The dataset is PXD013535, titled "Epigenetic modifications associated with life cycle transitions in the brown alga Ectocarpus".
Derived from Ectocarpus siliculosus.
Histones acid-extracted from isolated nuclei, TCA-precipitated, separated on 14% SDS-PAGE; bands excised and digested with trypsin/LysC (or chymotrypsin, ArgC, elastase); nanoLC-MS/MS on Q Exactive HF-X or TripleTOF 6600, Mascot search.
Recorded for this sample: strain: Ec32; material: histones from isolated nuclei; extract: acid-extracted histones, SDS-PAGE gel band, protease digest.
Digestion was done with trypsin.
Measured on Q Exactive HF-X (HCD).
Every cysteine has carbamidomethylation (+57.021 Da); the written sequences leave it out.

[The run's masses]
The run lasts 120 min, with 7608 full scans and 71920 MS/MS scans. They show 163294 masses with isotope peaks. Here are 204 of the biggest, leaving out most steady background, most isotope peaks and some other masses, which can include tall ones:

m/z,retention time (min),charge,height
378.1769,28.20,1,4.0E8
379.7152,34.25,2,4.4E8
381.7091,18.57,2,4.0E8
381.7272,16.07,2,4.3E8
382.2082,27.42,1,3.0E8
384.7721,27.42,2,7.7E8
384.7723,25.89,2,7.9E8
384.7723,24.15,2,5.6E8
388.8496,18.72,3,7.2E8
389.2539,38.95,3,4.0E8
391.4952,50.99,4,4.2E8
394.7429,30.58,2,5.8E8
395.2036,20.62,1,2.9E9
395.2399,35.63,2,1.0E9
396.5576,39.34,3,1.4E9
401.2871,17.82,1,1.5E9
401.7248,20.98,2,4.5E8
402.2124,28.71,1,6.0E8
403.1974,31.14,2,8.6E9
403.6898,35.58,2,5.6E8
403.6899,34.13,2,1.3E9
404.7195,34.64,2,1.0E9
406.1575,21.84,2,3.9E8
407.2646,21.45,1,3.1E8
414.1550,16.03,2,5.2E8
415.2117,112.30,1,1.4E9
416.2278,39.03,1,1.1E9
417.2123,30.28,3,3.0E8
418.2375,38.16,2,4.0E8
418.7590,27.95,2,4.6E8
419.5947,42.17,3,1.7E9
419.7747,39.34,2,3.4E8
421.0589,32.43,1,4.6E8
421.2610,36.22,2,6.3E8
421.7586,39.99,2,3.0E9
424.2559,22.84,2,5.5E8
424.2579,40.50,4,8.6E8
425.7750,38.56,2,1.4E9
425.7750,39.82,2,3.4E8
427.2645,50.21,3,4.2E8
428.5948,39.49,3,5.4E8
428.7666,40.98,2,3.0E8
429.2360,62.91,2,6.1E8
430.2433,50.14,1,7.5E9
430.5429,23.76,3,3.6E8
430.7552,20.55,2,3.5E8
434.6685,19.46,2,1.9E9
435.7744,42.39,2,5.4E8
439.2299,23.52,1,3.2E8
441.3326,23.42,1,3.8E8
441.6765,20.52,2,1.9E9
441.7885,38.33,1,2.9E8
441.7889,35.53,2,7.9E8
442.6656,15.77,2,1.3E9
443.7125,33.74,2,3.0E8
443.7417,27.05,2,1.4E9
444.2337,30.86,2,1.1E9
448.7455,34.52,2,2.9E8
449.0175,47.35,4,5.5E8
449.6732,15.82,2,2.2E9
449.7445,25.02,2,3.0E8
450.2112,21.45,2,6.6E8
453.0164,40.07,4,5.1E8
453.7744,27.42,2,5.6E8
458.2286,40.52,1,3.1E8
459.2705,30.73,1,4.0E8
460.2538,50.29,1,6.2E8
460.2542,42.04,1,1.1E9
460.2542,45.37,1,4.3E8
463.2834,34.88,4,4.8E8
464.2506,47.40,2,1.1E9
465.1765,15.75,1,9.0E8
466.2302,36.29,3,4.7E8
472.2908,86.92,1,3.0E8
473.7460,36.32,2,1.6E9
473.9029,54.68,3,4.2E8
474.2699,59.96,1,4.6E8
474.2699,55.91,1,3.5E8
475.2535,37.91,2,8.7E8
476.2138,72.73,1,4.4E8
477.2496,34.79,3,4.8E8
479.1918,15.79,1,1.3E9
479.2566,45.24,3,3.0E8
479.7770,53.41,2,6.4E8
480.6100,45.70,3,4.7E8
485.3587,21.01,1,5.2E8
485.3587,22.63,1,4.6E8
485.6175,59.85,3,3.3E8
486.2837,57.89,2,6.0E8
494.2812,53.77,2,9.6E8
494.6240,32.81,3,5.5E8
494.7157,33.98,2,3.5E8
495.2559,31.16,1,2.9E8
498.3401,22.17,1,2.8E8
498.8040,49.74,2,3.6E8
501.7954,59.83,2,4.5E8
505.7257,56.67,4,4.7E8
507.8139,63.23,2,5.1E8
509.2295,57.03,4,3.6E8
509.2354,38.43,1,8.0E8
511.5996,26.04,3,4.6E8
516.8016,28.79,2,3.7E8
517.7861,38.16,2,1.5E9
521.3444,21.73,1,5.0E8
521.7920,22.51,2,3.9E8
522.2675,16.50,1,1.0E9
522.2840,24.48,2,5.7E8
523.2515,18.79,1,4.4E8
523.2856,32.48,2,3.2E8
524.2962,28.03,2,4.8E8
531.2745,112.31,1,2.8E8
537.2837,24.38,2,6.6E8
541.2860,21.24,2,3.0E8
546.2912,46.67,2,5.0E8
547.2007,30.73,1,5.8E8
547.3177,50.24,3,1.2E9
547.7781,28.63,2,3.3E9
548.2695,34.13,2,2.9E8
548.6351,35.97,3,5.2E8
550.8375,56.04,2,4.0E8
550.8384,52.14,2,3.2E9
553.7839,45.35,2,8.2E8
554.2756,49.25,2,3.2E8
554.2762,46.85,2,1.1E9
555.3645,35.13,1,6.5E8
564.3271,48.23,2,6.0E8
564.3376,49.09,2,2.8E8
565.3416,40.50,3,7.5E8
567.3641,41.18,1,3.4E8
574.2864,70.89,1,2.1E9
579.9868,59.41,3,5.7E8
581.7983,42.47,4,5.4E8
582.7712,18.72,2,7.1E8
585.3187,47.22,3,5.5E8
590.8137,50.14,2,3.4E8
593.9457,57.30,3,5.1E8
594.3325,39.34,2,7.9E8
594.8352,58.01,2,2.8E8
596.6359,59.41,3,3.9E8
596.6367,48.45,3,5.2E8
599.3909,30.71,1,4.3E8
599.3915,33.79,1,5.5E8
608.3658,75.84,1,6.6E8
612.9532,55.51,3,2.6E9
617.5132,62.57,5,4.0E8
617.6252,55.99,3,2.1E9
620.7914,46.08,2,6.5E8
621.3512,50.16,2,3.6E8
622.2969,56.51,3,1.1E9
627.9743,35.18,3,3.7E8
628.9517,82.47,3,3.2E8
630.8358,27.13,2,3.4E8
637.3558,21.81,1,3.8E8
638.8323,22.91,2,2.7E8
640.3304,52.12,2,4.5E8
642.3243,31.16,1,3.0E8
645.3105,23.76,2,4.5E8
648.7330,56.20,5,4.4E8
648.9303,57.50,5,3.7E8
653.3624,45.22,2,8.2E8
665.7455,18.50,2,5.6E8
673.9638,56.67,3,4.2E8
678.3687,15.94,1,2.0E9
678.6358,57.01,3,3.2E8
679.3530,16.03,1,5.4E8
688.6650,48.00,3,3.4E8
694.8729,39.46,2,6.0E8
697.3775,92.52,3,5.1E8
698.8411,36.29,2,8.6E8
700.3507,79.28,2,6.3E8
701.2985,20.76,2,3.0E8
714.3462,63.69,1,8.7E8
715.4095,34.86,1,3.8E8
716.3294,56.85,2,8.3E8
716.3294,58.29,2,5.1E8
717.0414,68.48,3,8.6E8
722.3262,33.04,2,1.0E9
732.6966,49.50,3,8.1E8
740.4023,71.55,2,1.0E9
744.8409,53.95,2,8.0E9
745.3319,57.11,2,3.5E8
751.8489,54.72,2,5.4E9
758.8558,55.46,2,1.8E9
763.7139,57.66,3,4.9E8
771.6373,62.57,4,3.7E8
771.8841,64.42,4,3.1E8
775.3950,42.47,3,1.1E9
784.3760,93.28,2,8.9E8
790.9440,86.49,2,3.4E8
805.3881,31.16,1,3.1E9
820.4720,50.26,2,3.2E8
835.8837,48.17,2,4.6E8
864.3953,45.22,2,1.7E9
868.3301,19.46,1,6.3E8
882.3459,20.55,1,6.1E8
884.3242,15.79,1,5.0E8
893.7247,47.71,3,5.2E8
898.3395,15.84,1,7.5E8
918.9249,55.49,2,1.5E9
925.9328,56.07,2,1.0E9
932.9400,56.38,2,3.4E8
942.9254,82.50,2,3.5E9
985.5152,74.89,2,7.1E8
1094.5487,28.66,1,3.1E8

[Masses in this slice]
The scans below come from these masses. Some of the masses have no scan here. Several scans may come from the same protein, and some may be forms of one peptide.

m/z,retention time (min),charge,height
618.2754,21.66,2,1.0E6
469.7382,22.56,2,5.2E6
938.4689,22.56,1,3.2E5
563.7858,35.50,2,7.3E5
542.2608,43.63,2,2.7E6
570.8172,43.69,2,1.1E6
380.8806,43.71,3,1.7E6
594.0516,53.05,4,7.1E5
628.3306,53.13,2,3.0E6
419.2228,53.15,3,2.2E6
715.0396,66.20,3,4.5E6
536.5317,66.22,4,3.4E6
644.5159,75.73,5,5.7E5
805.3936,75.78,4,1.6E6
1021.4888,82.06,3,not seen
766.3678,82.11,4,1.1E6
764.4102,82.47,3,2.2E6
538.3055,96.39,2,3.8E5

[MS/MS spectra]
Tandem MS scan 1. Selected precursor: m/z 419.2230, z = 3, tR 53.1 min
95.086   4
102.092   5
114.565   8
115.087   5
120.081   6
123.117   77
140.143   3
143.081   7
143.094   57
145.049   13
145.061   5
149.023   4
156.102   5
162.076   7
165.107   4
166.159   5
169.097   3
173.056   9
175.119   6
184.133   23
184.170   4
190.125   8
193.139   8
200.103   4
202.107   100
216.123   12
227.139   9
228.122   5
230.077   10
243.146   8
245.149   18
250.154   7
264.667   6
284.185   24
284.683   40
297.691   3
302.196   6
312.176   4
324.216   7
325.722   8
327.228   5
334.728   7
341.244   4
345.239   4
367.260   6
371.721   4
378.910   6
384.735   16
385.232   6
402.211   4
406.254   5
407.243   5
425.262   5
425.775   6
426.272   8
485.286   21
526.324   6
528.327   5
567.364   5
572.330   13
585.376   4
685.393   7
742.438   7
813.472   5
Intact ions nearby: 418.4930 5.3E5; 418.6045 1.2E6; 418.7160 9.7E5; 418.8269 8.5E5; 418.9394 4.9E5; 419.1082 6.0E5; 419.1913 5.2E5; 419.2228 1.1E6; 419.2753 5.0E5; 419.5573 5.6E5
Peptide candidates:
1. DGGAAAAGIFLHR [90%]
From: Mannuronan C-5-epimerase 4 (MEP4, D8LC73)
Annotation: 572.330 y4; 230.077 b3; 173.056 b2; 742.438 y6; 175.119 y1; 120.081 imm. F; 145.061 a2; 425.262 y3; 813.472 y7; 407.243 y7++; 312.176 y2; 371.721 y6++

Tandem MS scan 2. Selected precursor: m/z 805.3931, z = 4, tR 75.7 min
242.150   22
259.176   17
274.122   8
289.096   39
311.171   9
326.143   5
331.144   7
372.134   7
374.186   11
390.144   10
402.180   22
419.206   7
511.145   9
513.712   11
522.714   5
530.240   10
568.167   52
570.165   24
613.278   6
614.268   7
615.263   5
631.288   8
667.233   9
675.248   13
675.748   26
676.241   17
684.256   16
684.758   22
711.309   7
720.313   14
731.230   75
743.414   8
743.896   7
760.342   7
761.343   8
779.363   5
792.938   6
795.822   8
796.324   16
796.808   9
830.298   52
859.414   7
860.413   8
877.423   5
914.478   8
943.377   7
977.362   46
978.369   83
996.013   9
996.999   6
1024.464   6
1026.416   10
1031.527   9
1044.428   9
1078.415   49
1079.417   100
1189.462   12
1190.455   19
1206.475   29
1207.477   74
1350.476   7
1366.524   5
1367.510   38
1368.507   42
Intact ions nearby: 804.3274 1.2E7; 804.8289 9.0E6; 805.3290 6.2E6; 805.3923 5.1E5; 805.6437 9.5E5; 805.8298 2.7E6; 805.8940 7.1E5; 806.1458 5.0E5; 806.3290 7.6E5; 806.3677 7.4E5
Peptide candidates:
1. PHDDSDYLTIAYNEVYNNVNHGIIASKR [90%]
From: Mannuronan C-5-epimerase 4 (MEP4, D8LC73)
Annotation: 830.298 b7; 513.712 b9-H2O++; 1026.416 b9-H2O; 667.233 b6; 996.013 y17++; 1044.428 b9; 1031.527 y18++; 914.478 y16++; 943.377 b8; 792.938 y14++; 522.714 b9++

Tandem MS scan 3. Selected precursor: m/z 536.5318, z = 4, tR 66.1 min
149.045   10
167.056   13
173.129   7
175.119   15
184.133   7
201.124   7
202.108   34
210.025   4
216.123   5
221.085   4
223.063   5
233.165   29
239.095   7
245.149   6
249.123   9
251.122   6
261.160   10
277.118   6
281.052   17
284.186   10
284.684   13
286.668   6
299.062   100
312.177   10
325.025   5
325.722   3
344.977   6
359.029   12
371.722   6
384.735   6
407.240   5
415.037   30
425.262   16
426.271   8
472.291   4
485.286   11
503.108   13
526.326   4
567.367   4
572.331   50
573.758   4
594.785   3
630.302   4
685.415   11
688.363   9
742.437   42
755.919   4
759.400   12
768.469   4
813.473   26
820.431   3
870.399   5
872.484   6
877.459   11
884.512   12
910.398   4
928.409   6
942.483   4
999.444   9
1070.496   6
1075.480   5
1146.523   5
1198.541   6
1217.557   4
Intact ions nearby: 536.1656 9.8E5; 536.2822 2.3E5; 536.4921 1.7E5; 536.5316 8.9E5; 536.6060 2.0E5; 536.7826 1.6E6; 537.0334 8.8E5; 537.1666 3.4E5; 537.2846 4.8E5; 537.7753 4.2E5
Compared with scan 1, this peptide measures about 887.45 Da heavier. The peaks in common include that scan's y1, y2, y3, y4, y6, y6++, y7 and y7++.
Peptide candidates:
1. IFENEVRDGGAAAAGIFLHR [99%]
From: Mannuronan C-5-epimerase 4 (MEP4, D8LC73)
Annotation: 572.331 y4; 742.437 y6; 233.165 a2; 813.473 y7; 425.262 y3; 175.119 y1; 884.512 y8; 685.415 y5; 877.459 y17++; 312.177 y2; 261.160 b2; 286.668 y4++; 371.722 y6++; 407.240 y7++; 755.919 y15++; 630.302 b12++; 594.785 b11++; 820.431 y16++

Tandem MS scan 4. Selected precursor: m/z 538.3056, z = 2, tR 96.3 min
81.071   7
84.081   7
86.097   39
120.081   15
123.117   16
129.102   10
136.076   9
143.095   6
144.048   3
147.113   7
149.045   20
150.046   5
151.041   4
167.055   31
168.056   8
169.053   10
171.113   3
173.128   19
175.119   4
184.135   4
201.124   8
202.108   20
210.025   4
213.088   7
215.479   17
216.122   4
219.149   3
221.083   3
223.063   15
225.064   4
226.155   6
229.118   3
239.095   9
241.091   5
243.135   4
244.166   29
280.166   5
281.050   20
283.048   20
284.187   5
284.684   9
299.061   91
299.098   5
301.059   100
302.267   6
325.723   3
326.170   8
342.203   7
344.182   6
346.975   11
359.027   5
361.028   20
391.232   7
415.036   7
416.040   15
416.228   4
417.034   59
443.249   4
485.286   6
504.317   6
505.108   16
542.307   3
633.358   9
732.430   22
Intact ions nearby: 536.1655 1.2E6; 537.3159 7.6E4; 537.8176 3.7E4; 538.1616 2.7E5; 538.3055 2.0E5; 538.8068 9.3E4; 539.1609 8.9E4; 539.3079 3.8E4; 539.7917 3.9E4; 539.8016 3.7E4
Peptide candidates:
1. (ac)-TSIVELFPK [99%]
From: Soluble NSF Attachment Protein (SNAP) Receptor (SNARE) (SNR20, D7FYN9)
Annotation: 86.097 imm. L/I; 244.166 y2; 732.430 y6; 120.081 imm. F; 129.102 y1-H2O; 633.358 y5; 326.170 b3-H2O; 213.088 b2-H2O; 147.113 y1; 391.232 y3; 84.081 imm. K-NH3; 504.317 y4; 226.155 y2-H2O; 344.182 b3; 443.249 b4

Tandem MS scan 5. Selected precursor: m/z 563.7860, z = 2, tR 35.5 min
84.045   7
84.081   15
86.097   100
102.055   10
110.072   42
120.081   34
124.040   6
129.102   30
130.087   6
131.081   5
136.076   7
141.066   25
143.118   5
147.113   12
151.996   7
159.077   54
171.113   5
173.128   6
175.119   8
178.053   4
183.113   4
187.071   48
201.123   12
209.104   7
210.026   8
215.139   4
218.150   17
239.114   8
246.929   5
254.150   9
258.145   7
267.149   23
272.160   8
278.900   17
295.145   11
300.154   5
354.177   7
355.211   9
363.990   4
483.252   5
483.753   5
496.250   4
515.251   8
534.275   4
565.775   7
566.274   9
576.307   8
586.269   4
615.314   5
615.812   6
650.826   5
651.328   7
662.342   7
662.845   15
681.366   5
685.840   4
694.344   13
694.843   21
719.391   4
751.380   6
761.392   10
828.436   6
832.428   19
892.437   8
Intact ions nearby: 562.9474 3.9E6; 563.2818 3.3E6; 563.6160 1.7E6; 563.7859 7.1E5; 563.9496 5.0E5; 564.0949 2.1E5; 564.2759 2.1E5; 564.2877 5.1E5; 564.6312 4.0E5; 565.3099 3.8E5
Peptide candidates:
1. FFAGQTTAAGR [90%]
From: proton-translocating NAD(P)(+) transhydrogenase (Esi_0002_0232, D7FQ93)
Annotation: 120.081 imm. F; 267.149 a2; 832.428 y9; 295.145 b2; 761.392 y8; 576.307 y6; 175.119 y1; 84.045 imm. Q-NH3

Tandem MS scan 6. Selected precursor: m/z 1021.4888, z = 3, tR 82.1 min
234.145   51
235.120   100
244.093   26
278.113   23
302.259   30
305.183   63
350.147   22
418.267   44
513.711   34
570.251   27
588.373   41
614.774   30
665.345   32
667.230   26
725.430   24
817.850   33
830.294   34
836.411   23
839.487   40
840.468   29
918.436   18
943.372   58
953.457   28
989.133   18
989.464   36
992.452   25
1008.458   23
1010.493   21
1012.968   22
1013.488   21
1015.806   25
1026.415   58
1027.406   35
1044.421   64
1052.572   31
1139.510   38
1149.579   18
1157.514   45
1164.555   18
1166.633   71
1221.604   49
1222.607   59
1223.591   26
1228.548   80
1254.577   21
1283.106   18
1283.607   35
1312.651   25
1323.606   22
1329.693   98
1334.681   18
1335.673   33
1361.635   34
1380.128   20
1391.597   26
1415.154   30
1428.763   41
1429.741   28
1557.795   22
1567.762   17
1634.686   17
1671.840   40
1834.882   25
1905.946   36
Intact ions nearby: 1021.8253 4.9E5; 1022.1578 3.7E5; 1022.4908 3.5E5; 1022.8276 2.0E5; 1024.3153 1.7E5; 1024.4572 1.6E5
Compared with scan 2, the neutral mass is about 156.10 Da lighter. Shared peaks include scan 2's b6, b7, b8 and b9. Shifted by that mass, divided by the ion's charge: scan 2's y16++ to 836.411 (y15++ here).
Peptide candidates:
1. PHDDSDYLTIAYNEVYNNVNHGIIASK [98%]
From: Mannuronan C-5-epimerase 4 (MEP4, D8LC73)
Annotation: 235.120 b2; 1329.693 y12; 1228.548 b11; 1166.633 y11; 1044.421 b9; 305.183 y3; 1026.415 b9-H2O; 943.372 b8; 234.145 y2; 1157.514 b10; 418.267 y4; 588.373 y6; 1428.763 y13; 839.487 y8; 1671.840 y15; 1139.510 b10-H2O; 989.464 y26+++ isotope; 1905.946 y17; 830.294 b7; 513.711 b9-H2O++; 817.850 b14++; 665.345 y12++; 1052.572 y10; 614.774 b11++; 1415.154 b25++; 570.251 b10-H2O++; 244.093 int(NE); 1391.597 b12; 667.230 b6; 1834.882 y16; 1015.806 parent-NH3+++; 1312.651 y12-NH3; 725.430 y7; 836.411 y15++; 278.113 int(YN); 1557.795 y14; 350.147 b3; 989.133 y26+++; 1149.579 y11-NH3; 1634.686 b14

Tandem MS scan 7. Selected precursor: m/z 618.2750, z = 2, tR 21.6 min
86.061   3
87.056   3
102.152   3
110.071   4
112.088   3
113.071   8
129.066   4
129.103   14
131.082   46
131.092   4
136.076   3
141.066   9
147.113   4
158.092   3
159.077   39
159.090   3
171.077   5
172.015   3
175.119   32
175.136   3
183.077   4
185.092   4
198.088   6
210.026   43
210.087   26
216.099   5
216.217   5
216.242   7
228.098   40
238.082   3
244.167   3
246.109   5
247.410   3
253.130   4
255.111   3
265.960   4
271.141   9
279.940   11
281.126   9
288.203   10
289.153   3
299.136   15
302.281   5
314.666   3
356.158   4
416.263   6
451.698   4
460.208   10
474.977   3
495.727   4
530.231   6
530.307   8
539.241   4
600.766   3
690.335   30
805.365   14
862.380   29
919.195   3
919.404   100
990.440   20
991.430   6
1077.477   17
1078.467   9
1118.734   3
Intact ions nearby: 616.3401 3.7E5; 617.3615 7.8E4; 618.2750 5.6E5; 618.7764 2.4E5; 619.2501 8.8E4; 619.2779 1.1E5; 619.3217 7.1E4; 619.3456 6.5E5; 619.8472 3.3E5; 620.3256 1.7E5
Peptide candidates:
1. GTSAGGDCNQLR [99%]
From: Mannuronan C-5-epimerase 4 (MEP4, D8LC73)
Annotation: 919.404 y8; 131.082 a2; 228.098 b3-H2O; 159.077 b2; 175.119 y1; 690.335 y5; 862.380 y7; 990.440 y9; 1077.477 y10; 299.136 b4-H2O; 805.365 y6; 460.208 y8++; 288.203 y2; 141.066 b2-H2O; 530.307 y4; 416.263 y3; 198.088 int(SAG-H2O); 530.231 y10-H2O++; 246.109 b3; 216.099 int(SAG); 129.066 int(AG); 495.727 y9++; 539.241 y10++; 356.158 b5-H2O; 451.698 y8-NH3++; 87.056 imm. N; 158.092 y1-NH3; 112.088 imm. R-NH3

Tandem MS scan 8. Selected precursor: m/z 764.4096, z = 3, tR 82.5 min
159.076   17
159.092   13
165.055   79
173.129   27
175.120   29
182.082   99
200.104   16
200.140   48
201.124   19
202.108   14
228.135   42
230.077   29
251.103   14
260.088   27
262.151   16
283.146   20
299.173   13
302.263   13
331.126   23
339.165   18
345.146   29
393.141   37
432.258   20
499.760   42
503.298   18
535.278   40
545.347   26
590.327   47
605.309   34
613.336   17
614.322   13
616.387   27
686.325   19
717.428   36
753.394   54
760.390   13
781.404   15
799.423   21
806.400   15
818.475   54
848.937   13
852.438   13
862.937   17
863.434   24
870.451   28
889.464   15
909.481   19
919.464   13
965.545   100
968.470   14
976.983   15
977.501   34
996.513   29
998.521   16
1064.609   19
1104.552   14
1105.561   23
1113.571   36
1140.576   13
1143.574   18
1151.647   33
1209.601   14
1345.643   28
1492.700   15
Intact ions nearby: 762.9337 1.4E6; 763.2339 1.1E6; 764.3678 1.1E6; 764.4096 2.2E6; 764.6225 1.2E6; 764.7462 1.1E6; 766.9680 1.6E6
Peptide candidates:
1. EGM(ox)RPVLAQAASVFTTAIVTGR [99%]
From: Trehalose 6-phosphate phosphatase (TPP, D8LC06)
Annotation: 965.545 y9; 818.475 y8; 499.760 b9++; 535.278 b10++; 717.428 y7; 605.309 b12-H2O++; 1151.647 y11; 175.120 y1; 870.451 b8; 616.387 y6; 545.347 y5; 799.423 b7; 432.258 y4; 686.325 b6; 1064.609 y10; 159.076 a2; 998.521 b9; 781.404 b7-H2O; 1209.601 b12-H2O; 852.438 b8-H2O; 1140.576 b11; 614.322 b12++

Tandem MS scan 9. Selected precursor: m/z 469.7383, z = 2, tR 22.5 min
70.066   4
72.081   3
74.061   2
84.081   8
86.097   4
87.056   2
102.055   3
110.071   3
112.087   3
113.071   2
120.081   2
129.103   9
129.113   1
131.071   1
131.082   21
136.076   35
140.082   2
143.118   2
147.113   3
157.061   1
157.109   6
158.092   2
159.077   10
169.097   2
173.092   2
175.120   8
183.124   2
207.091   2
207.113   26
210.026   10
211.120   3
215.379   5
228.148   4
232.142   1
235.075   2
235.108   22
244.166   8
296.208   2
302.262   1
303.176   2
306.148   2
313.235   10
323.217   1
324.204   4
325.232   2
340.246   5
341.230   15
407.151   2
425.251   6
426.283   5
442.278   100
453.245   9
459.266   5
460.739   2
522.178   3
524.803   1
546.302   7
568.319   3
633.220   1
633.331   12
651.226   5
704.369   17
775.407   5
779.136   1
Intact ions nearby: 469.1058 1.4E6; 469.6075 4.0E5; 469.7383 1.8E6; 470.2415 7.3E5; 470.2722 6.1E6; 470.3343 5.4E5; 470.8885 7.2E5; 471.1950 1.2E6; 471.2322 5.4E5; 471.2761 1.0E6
Peptide candidates:
1. YAASSGVAGR [99%]
From: Mannuronan C-5-epimerase 4 (MEP4, D8LC73)
Annotation: 136.076 imm. Y; 207.113 a2; 235.108 b2; 704.369 y8; 633.331 y7; 175.120 y1; 546.302 y6; 157.109 y1-H2O; 459.266 y5; 775.407 y9; 112.087 imm. R-NH3; 72.081 imm. V; 158.092 y1-NH3; 303.176 y3; 306.148 b3; 460.739 parent-H2O++; 129.113 imm. R; 232.142 y2

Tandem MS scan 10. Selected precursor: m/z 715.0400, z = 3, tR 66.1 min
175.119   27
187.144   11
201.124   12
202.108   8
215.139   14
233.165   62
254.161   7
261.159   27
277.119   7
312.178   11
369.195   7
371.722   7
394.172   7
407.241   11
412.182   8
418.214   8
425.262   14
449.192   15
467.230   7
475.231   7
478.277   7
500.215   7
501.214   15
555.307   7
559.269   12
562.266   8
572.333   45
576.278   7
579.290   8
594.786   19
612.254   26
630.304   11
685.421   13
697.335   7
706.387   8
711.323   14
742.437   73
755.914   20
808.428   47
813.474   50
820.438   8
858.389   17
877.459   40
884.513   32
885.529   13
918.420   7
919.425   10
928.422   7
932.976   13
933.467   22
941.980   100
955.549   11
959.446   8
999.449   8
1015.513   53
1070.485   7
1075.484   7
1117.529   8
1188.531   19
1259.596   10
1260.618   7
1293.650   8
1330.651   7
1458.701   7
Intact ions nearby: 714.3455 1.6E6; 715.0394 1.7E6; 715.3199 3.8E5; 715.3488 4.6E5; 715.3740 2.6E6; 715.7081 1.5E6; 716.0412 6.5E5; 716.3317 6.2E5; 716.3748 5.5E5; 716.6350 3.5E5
The same neutral mass as scan 3, in a different charge state and at about the same time. Shared peaks include that scan's y6, y6++, y7, y7++, y8, y15++, y16++ and y17++.
Peptide candidates:
1. IFENEVRDGGAAAAGIFLHR [99%]
From: Mannuronan C-5-epimerase 4 (MEP4, D8LC73)
Annotation: 941.980 y18++; 742.437 y6; 233.165 a2; 1015.513 y19++; 813.474 y7; 572.333 y4; 877.459 y17++; 884.513 y8; 175.119 y1; 261.159 b2; 933.467 y18-NH3++; 755.914 y15++; 594.786 b11++; 425.262 y3; 685.421 y5; 932.976 y18-H2O++; 559.269 b10++; 630.304 b12++; 955.549 y9; 312.178 y2; 407.241 y7++; 1259.596 b12; 820.438 y16++; 1117.529 b10; 706.387 y14++; 478.277 y9++; 1458.701 b15; 555.307 y4-NH3; 1330.651 b13; 277.119 int(FE); 371.722 y6++

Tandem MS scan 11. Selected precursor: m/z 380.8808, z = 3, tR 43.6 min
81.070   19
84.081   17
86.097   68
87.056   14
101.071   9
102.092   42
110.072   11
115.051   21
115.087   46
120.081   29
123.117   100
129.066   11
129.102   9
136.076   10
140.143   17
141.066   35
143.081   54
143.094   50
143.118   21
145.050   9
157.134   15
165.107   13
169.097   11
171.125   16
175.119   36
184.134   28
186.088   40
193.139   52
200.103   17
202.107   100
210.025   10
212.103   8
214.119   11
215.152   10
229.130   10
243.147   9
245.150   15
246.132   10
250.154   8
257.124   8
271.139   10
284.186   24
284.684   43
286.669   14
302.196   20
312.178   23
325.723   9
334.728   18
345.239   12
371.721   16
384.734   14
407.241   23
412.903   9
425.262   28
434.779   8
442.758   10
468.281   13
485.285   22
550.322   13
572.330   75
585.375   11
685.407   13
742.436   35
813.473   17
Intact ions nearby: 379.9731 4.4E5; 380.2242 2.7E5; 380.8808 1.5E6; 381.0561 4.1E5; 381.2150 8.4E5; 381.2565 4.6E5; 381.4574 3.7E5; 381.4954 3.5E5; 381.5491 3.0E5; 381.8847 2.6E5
Against scan 1, this peptide measures about 115.03 Da lighter. Shared peaks include that scan's y1, y2, y3, y4, y6, y6++, y7 and y7++. Moved by the same mass: that scan's b3 to 115.051 (b2 here).
Peptide candidates:
1. GGAAAAGIFLHR [99%]
From: Mannuronan C-5-epimerase 4 (MEP4, D8LC73)
Annotation: 572.330 y4; 86.097 imm. L/I; 186.088 b3; 175.119 y1; 742.436 y6; 120.081 imm. F; 425.262 y3; 312.178 y2; 407.241 y7++; 115.051 b2; 813.473 y7; 200.103 int(GAA); 371.721 y6++; 87.056 a2; 286.669 y4++; 214.119 int(AAA); 110.072 imm. H; 442.758 y8++; 229.130 a4; 271.139 int(GAAA); 257.124 b4

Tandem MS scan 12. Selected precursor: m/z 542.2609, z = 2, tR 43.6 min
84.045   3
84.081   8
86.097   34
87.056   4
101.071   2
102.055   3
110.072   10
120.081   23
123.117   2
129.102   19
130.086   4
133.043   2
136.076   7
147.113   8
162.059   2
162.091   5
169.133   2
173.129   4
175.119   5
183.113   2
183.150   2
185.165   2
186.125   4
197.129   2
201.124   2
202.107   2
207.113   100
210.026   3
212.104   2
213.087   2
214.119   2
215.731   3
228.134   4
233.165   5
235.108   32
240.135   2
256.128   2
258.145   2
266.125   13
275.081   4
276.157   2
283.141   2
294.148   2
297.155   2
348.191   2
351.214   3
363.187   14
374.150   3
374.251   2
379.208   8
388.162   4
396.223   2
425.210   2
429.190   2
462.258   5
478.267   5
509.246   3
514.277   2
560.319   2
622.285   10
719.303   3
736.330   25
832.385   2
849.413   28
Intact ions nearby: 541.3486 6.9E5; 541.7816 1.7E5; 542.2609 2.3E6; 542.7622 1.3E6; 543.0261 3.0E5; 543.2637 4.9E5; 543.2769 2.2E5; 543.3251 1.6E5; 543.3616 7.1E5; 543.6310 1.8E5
Peptide candidates:
1. SFLNCVSEK [99%]
From: Mannuronan C-5-epimerase 4 (MEP4, D8LC73)
Annotation: 207.113 a2; 86.097 imm. L/I; 235.108 b2; 849.413 y7; 736.330 y6; 120.081 imm. F; 129.102 y1-H2O; 363.187 y3; 622.285 y5; 147.113 y1; 84.081 imm. K-NH3; 462.258 y4; 130.086 y1-NH3; 87.056 imm. N; 275.081 int(NC); 388.162 int(LNC); 228.134 int(LN); 102.055 imm. E; 374.150 int(NCV); 84.045 imm. E-H2O; 719.303 y6-NH3; 276.157 y2; 133.043 imm. C(cam); 832.385 y7-NH3; 348.191 b3; 258.145 y2-H2O; 425.210 y7++

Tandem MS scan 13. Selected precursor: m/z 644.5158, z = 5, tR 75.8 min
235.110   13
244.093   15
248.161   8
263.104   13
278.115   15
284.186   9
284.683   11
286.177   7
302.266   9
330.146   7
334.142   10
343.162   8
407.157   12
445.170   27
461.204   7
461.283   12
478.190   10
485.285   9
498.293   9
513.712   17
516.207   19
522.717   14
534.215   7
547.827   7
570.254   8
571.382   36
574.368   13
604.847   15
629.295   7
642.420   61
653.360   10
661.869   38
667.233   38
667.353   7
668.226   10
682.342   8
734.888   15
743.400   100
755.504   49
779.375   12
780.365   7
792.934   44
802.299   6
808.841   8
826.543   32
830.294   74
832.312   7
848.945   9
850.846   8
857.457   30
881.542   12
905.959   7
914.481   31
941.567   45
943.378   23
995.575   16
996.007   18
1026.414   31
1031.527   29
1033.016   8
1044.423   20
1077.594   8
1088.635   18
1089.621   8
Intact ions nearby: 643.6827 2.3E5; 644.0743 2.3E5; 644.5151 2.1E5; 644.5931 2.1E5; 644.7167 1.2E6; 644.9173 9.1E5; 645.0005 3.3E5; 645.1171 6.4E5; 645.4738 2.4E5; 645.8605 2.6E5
The same neutral mass as scan 2, in a different charge state and at about the same time. Shared peaks include that scan's b7, b8, b9, b9++, y14++, y16++, y17++ and y18++.
Peptide candidates:
1. PHDDSDYLTIAYNEVYNNVNHGIIASKR [99%]
From: Mannuronan C-5-epimerase 4 (MEP4, D8LC73)
Annotation: 743.400 y13++; 830.294 b7; 792.934 y14++; 661.869 y12++; 667.233 b6; 914.481 y16++; 1026.414 b9-H2O; 857.457 y15++; 1031.527 y18++; 943.378 b8; 1044.423 b9; 996.007 y17++; 513.712 b9-H2O++; 995.575 y9; 278.115 int(YN); 604.847 y11++; 734.888 y13-NH3++; 244.093 int(NE); 522.717 b9++; 235.110 int(AY); 574.368 y5; 461.283 y4; 407.157 int(YNE); 653.360 y12-NH3++; 498.293 y9++; 848.945 y15-NH3++; 570.254 b10-H2O++; 808.841 b14-H2O++; 343.162 int(NEV); 286.177 int(TIA); 905.959 y16-NH3++; 547.827 y10++; 802.299 a7

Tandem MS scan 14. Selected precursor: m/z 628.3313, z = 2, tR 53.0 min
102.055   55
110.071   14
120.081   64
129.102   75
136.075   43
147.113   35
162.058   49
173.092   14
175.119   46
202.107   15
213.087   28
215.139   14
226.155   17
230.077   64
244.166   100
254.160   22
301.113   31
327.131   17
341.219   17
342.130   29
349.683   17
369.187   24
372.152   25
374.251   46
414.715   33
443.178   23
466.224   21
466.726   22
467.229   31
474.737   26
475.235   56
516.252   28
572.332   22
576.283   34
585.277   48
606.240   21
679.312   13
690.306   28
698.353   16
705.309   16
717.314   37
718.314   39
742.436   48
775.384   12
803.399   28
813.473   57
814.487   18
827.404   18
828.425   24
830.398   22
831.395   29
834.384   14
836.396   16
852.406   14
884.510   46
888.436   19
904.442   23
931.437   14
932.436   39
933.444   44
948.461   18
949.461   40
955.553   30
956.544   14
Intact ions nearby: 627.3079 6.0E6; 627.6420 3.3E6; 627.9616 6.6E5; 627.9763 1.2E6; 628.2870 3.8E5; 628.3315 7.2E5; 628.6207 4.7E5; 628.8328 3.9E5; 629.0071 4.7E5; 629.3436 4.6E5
Same neutral mass as scan 1, at another charge and at about the same time. Recurring here: that scan's b3, y1, y4, y6 and y7.
Peptide candidates:
1. DGGAAAAGIFLHR [99%]
From: Mannuronan C-5-epimerase 4 (MEP4, D8LC73)
Annotation: 120.081 imm. F; 230.077 b3; 813.473 y7; 742.436 y6; 884.510 y8; 175.119 y1; 301.113 b4; 955.553 y9; 831.395 b10; 372.152 b5; 572.332 y4; 110.071 imm. H

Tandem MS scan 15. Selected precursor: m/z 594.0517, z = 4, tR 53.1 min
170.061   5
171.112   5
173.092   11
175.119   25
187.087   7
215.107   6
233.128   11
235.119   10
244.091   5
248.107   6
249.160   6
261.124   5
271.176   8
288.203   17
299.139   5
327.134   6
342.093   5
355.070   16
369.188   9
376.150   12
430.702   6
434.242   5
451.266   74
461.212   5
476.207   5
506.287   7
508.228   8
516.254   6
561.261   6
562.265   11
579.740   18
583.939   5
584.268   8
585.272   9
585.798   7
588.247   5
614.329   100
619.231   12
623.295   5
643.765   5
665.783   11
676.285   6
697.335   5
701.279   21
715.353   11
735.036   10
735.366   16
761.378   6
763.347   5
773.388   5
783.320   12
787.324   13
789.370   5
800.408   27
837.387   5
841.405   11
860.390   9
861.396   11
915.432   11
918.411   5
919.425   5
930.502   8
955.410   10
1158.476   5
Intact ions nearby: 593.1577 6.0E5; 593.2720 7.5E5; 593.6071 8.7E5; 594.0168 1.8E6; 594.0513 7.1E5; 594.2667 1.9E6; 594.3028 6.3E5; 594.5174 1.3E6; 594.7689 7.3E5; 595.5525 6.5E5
Peptide candidates:
1. AVLEAAHHFDRFFAGQTTAAGR [60%]
From: proton-translocating NAD(P)(+) transhydrogenase (Esi_0002_0232, D7FQ93), if the peptide is right
Annotation: 175.119 y1; 735.366 y20+++ isotope; 841.405 y15++; 735.036 y20+++; 761.378 y8; 171.112 b2; 697.335 y19+++
Probable co-eluting peptide: TAPHKEMCPYDQDWYYIR (4+, m/z 594.02): 173.092 b2; 288.203 y2; 451.266 y3; 614.329 y4; 800.408 y5; 915.432 y6; 955.410 b8

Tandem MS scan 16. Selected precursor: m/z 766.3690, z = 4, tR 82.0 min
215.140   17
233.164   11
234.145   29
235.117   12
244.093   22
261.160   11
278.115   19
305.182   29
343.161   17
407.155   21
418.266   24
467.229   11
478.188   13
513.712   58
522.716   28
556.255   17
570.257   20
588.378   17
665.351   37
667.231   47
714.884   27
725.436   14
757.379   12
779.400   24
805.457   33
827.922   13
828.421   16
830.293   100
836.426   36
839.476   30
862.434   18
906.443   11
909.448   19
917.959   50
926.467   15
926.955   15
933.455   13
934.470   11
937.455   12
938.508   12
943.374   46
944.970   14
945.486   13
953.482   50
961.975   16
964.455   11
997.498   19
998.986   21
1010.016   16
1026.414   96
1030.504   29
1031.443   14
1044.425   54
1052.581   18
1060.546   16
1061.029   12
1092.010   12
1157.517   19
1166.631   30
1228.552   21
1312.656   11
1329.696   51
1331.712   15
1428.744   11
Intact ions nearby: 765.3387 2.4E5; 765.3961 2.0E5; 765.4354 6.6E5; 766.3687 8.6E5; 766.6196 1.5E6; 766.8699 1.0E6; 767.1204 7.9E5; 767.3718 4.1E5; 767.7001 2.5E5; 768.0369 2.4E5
Same neutral mass as scan 6, in a different charge state and at about the same time. Recurring here: scan 6's y7, y8, y10, y11, y12, y12++, y13 and y15++.
Peptide candidates:
1. PHDDSDYLTIAYNEVYNNVNHGIIASK [99%]
From: Mannuronan C-5-epimerase 4 (MEP4, D8LC73)
Annotation: 830.293 b7; 1026.414 b9-H2O; 513.712 b9-H2O++; 1044.425 b9; 1329.696 y12; 917.959 y16++; 953.482 y17++; 667.231 b6; 943.374 b8; 665.351 y12++; 836.426 y15++; 1166.631 y11; 839.476 y8; 234.145 y2; 305.182 y3; 522.716 b9++; 714.884 y13++; 779.400 y14++; 418.266 y4; 244.093 int(NE); 407.155 int(YNE); 1228.552 b11; 570.257 b10-H2O++; 1157.517 b10; 909.448 y16-NH3++; 278.115 int(YN); 1052.581 y10; 343.161 int(NEV); 215.140 int(LT); 588.378 y6; 1060.546 y19++; 1010.016 y18++; 828.421 y15-NH3++ isotope; 725.436 y7; 944.970 y17-NH3++; 827.922 y15-NH3++; 235.117 b2; 1312.656 y12-NH3; 1428.744 y13

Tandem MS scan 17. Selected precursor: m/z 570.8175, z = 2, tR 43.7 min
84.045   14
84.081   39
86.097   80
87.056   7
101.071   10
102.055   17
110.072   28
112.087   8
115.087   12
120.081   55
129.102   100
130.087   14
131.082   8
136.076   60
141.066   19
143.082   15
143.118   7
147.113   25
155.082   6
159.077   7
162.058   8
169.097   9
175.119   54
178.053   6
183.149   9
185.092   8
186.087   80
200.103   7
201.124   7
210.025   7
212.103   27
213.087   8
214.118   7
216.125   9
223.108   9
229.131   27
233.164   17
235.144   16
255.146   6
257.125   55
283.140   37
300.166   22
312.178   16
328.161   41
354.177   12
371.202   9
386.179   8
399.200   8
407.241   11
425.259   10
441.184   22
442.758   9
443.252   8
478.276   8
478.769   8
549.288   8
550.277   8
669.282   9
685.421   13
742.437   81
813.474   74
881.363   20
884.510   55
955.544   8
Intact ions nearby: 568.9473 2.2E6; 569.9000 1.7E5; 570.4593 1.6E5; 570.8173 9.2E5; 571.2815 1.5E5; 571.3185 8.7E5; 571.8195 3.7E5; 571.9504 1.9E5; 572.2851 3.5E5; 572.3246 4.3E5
The same neutral mass as scan 11, at another charge and at about the same time. The peaks in common include that scan's b4, y1, y2, y3, y6, y7, y7++ and y8++.
Peptide candidates:
1. GGAAAAGIFLHR [99%]
From: Mannuronan C-5-epimerase 4 (MEP4, D8LC73)
Annotation: 742.437 y6; 186.087 b3; 86.097 imm. L/I; 813.474 y7; 884.510 y8; 120.081 imm. F; 257.125 b4; 175.119 y1; 328.161 b5; 110.072 imm. H; 229.131 a4; 300.166 a5; 312.178 y2; 143.082 int(AA); 685.421 y5; 115.087 int(AA-CO); 407.241 y7++; 425.259 y3; 442.758 y8++; 371.202 a6; 478.276 y9++; 955.544 y9; 112.087 imm. R-NH3; 399.200 b6; 200.103 int(GAA); 87.056 a2; 214.118 int(AAA)

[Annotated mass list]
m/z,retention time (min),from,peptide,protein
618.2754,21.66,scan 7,GTSAGGDCNQLR,MEP4
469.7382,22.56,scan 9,YAASSGVAGR,MEP4
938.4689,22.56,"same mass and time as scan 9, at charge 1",YAASSGVAGR,MEP4
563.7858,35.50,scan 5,FFAGQTTAAGR,proton-translocating NAD(P)(+) transhydrogenase (D7FQ93)
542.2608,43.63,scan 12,SFLNCVSEK,MEP4
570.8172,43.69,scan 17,GGAAAAGIFLHR,MEP4
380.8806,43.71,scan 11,GGAAAAGIFLHR,MEP4
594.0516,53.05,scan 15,AVLEAAHHFDRFFAGQTTAAGR (uncertain),"proton-translocating NAD(P)(+) transhydrogenase (D7FQ93), if the peptide is right"
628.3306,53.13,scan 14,DGGAAAAGIFLHR,MEP4
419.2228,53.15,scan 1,DGGAAAAGIFLHR,MEP4
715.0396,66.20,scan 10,IFENEVRDGGAAAAGIFLHR,MEP4
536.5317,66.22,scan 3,IFENEVRDGGAAAAGIFLHR,MEP4
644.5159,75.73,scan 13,PHDDSDYLTIAYNEVYNNVNHGIIASKR,MEP4
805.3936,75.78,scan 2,PHDDSDYLTIAYNEVYNNVNHGIIASKR,MEP4
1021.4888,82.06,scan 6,PHDDSDYLTIAYNEVYNNVNHGIIASK,MEP4
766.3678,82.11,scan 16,PHDDSDYLTIAYNEVYNNVNHGIIASK,MEP4
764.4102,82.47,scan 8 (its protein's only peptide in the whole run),EGM(ox)RPVLAQAASVFTTAIVTGR,TPP (rests on one peptide)
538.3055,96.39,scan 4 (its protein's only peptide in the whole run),(ac)-TSIVELFPK,SNR20 (rests on one peptide)

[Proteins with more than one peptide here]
- Scans 1, 2, 3, 6, 7, 9, 10, 11, 12, 13, 14, 16 and 17: 8 peptides of Mannuronan C-5-epimerase 4 (MEP4, D8LC73). These scans cover residues 432-441, 509-520, 565-573, 675-702 and 708-727 of its 885 residues.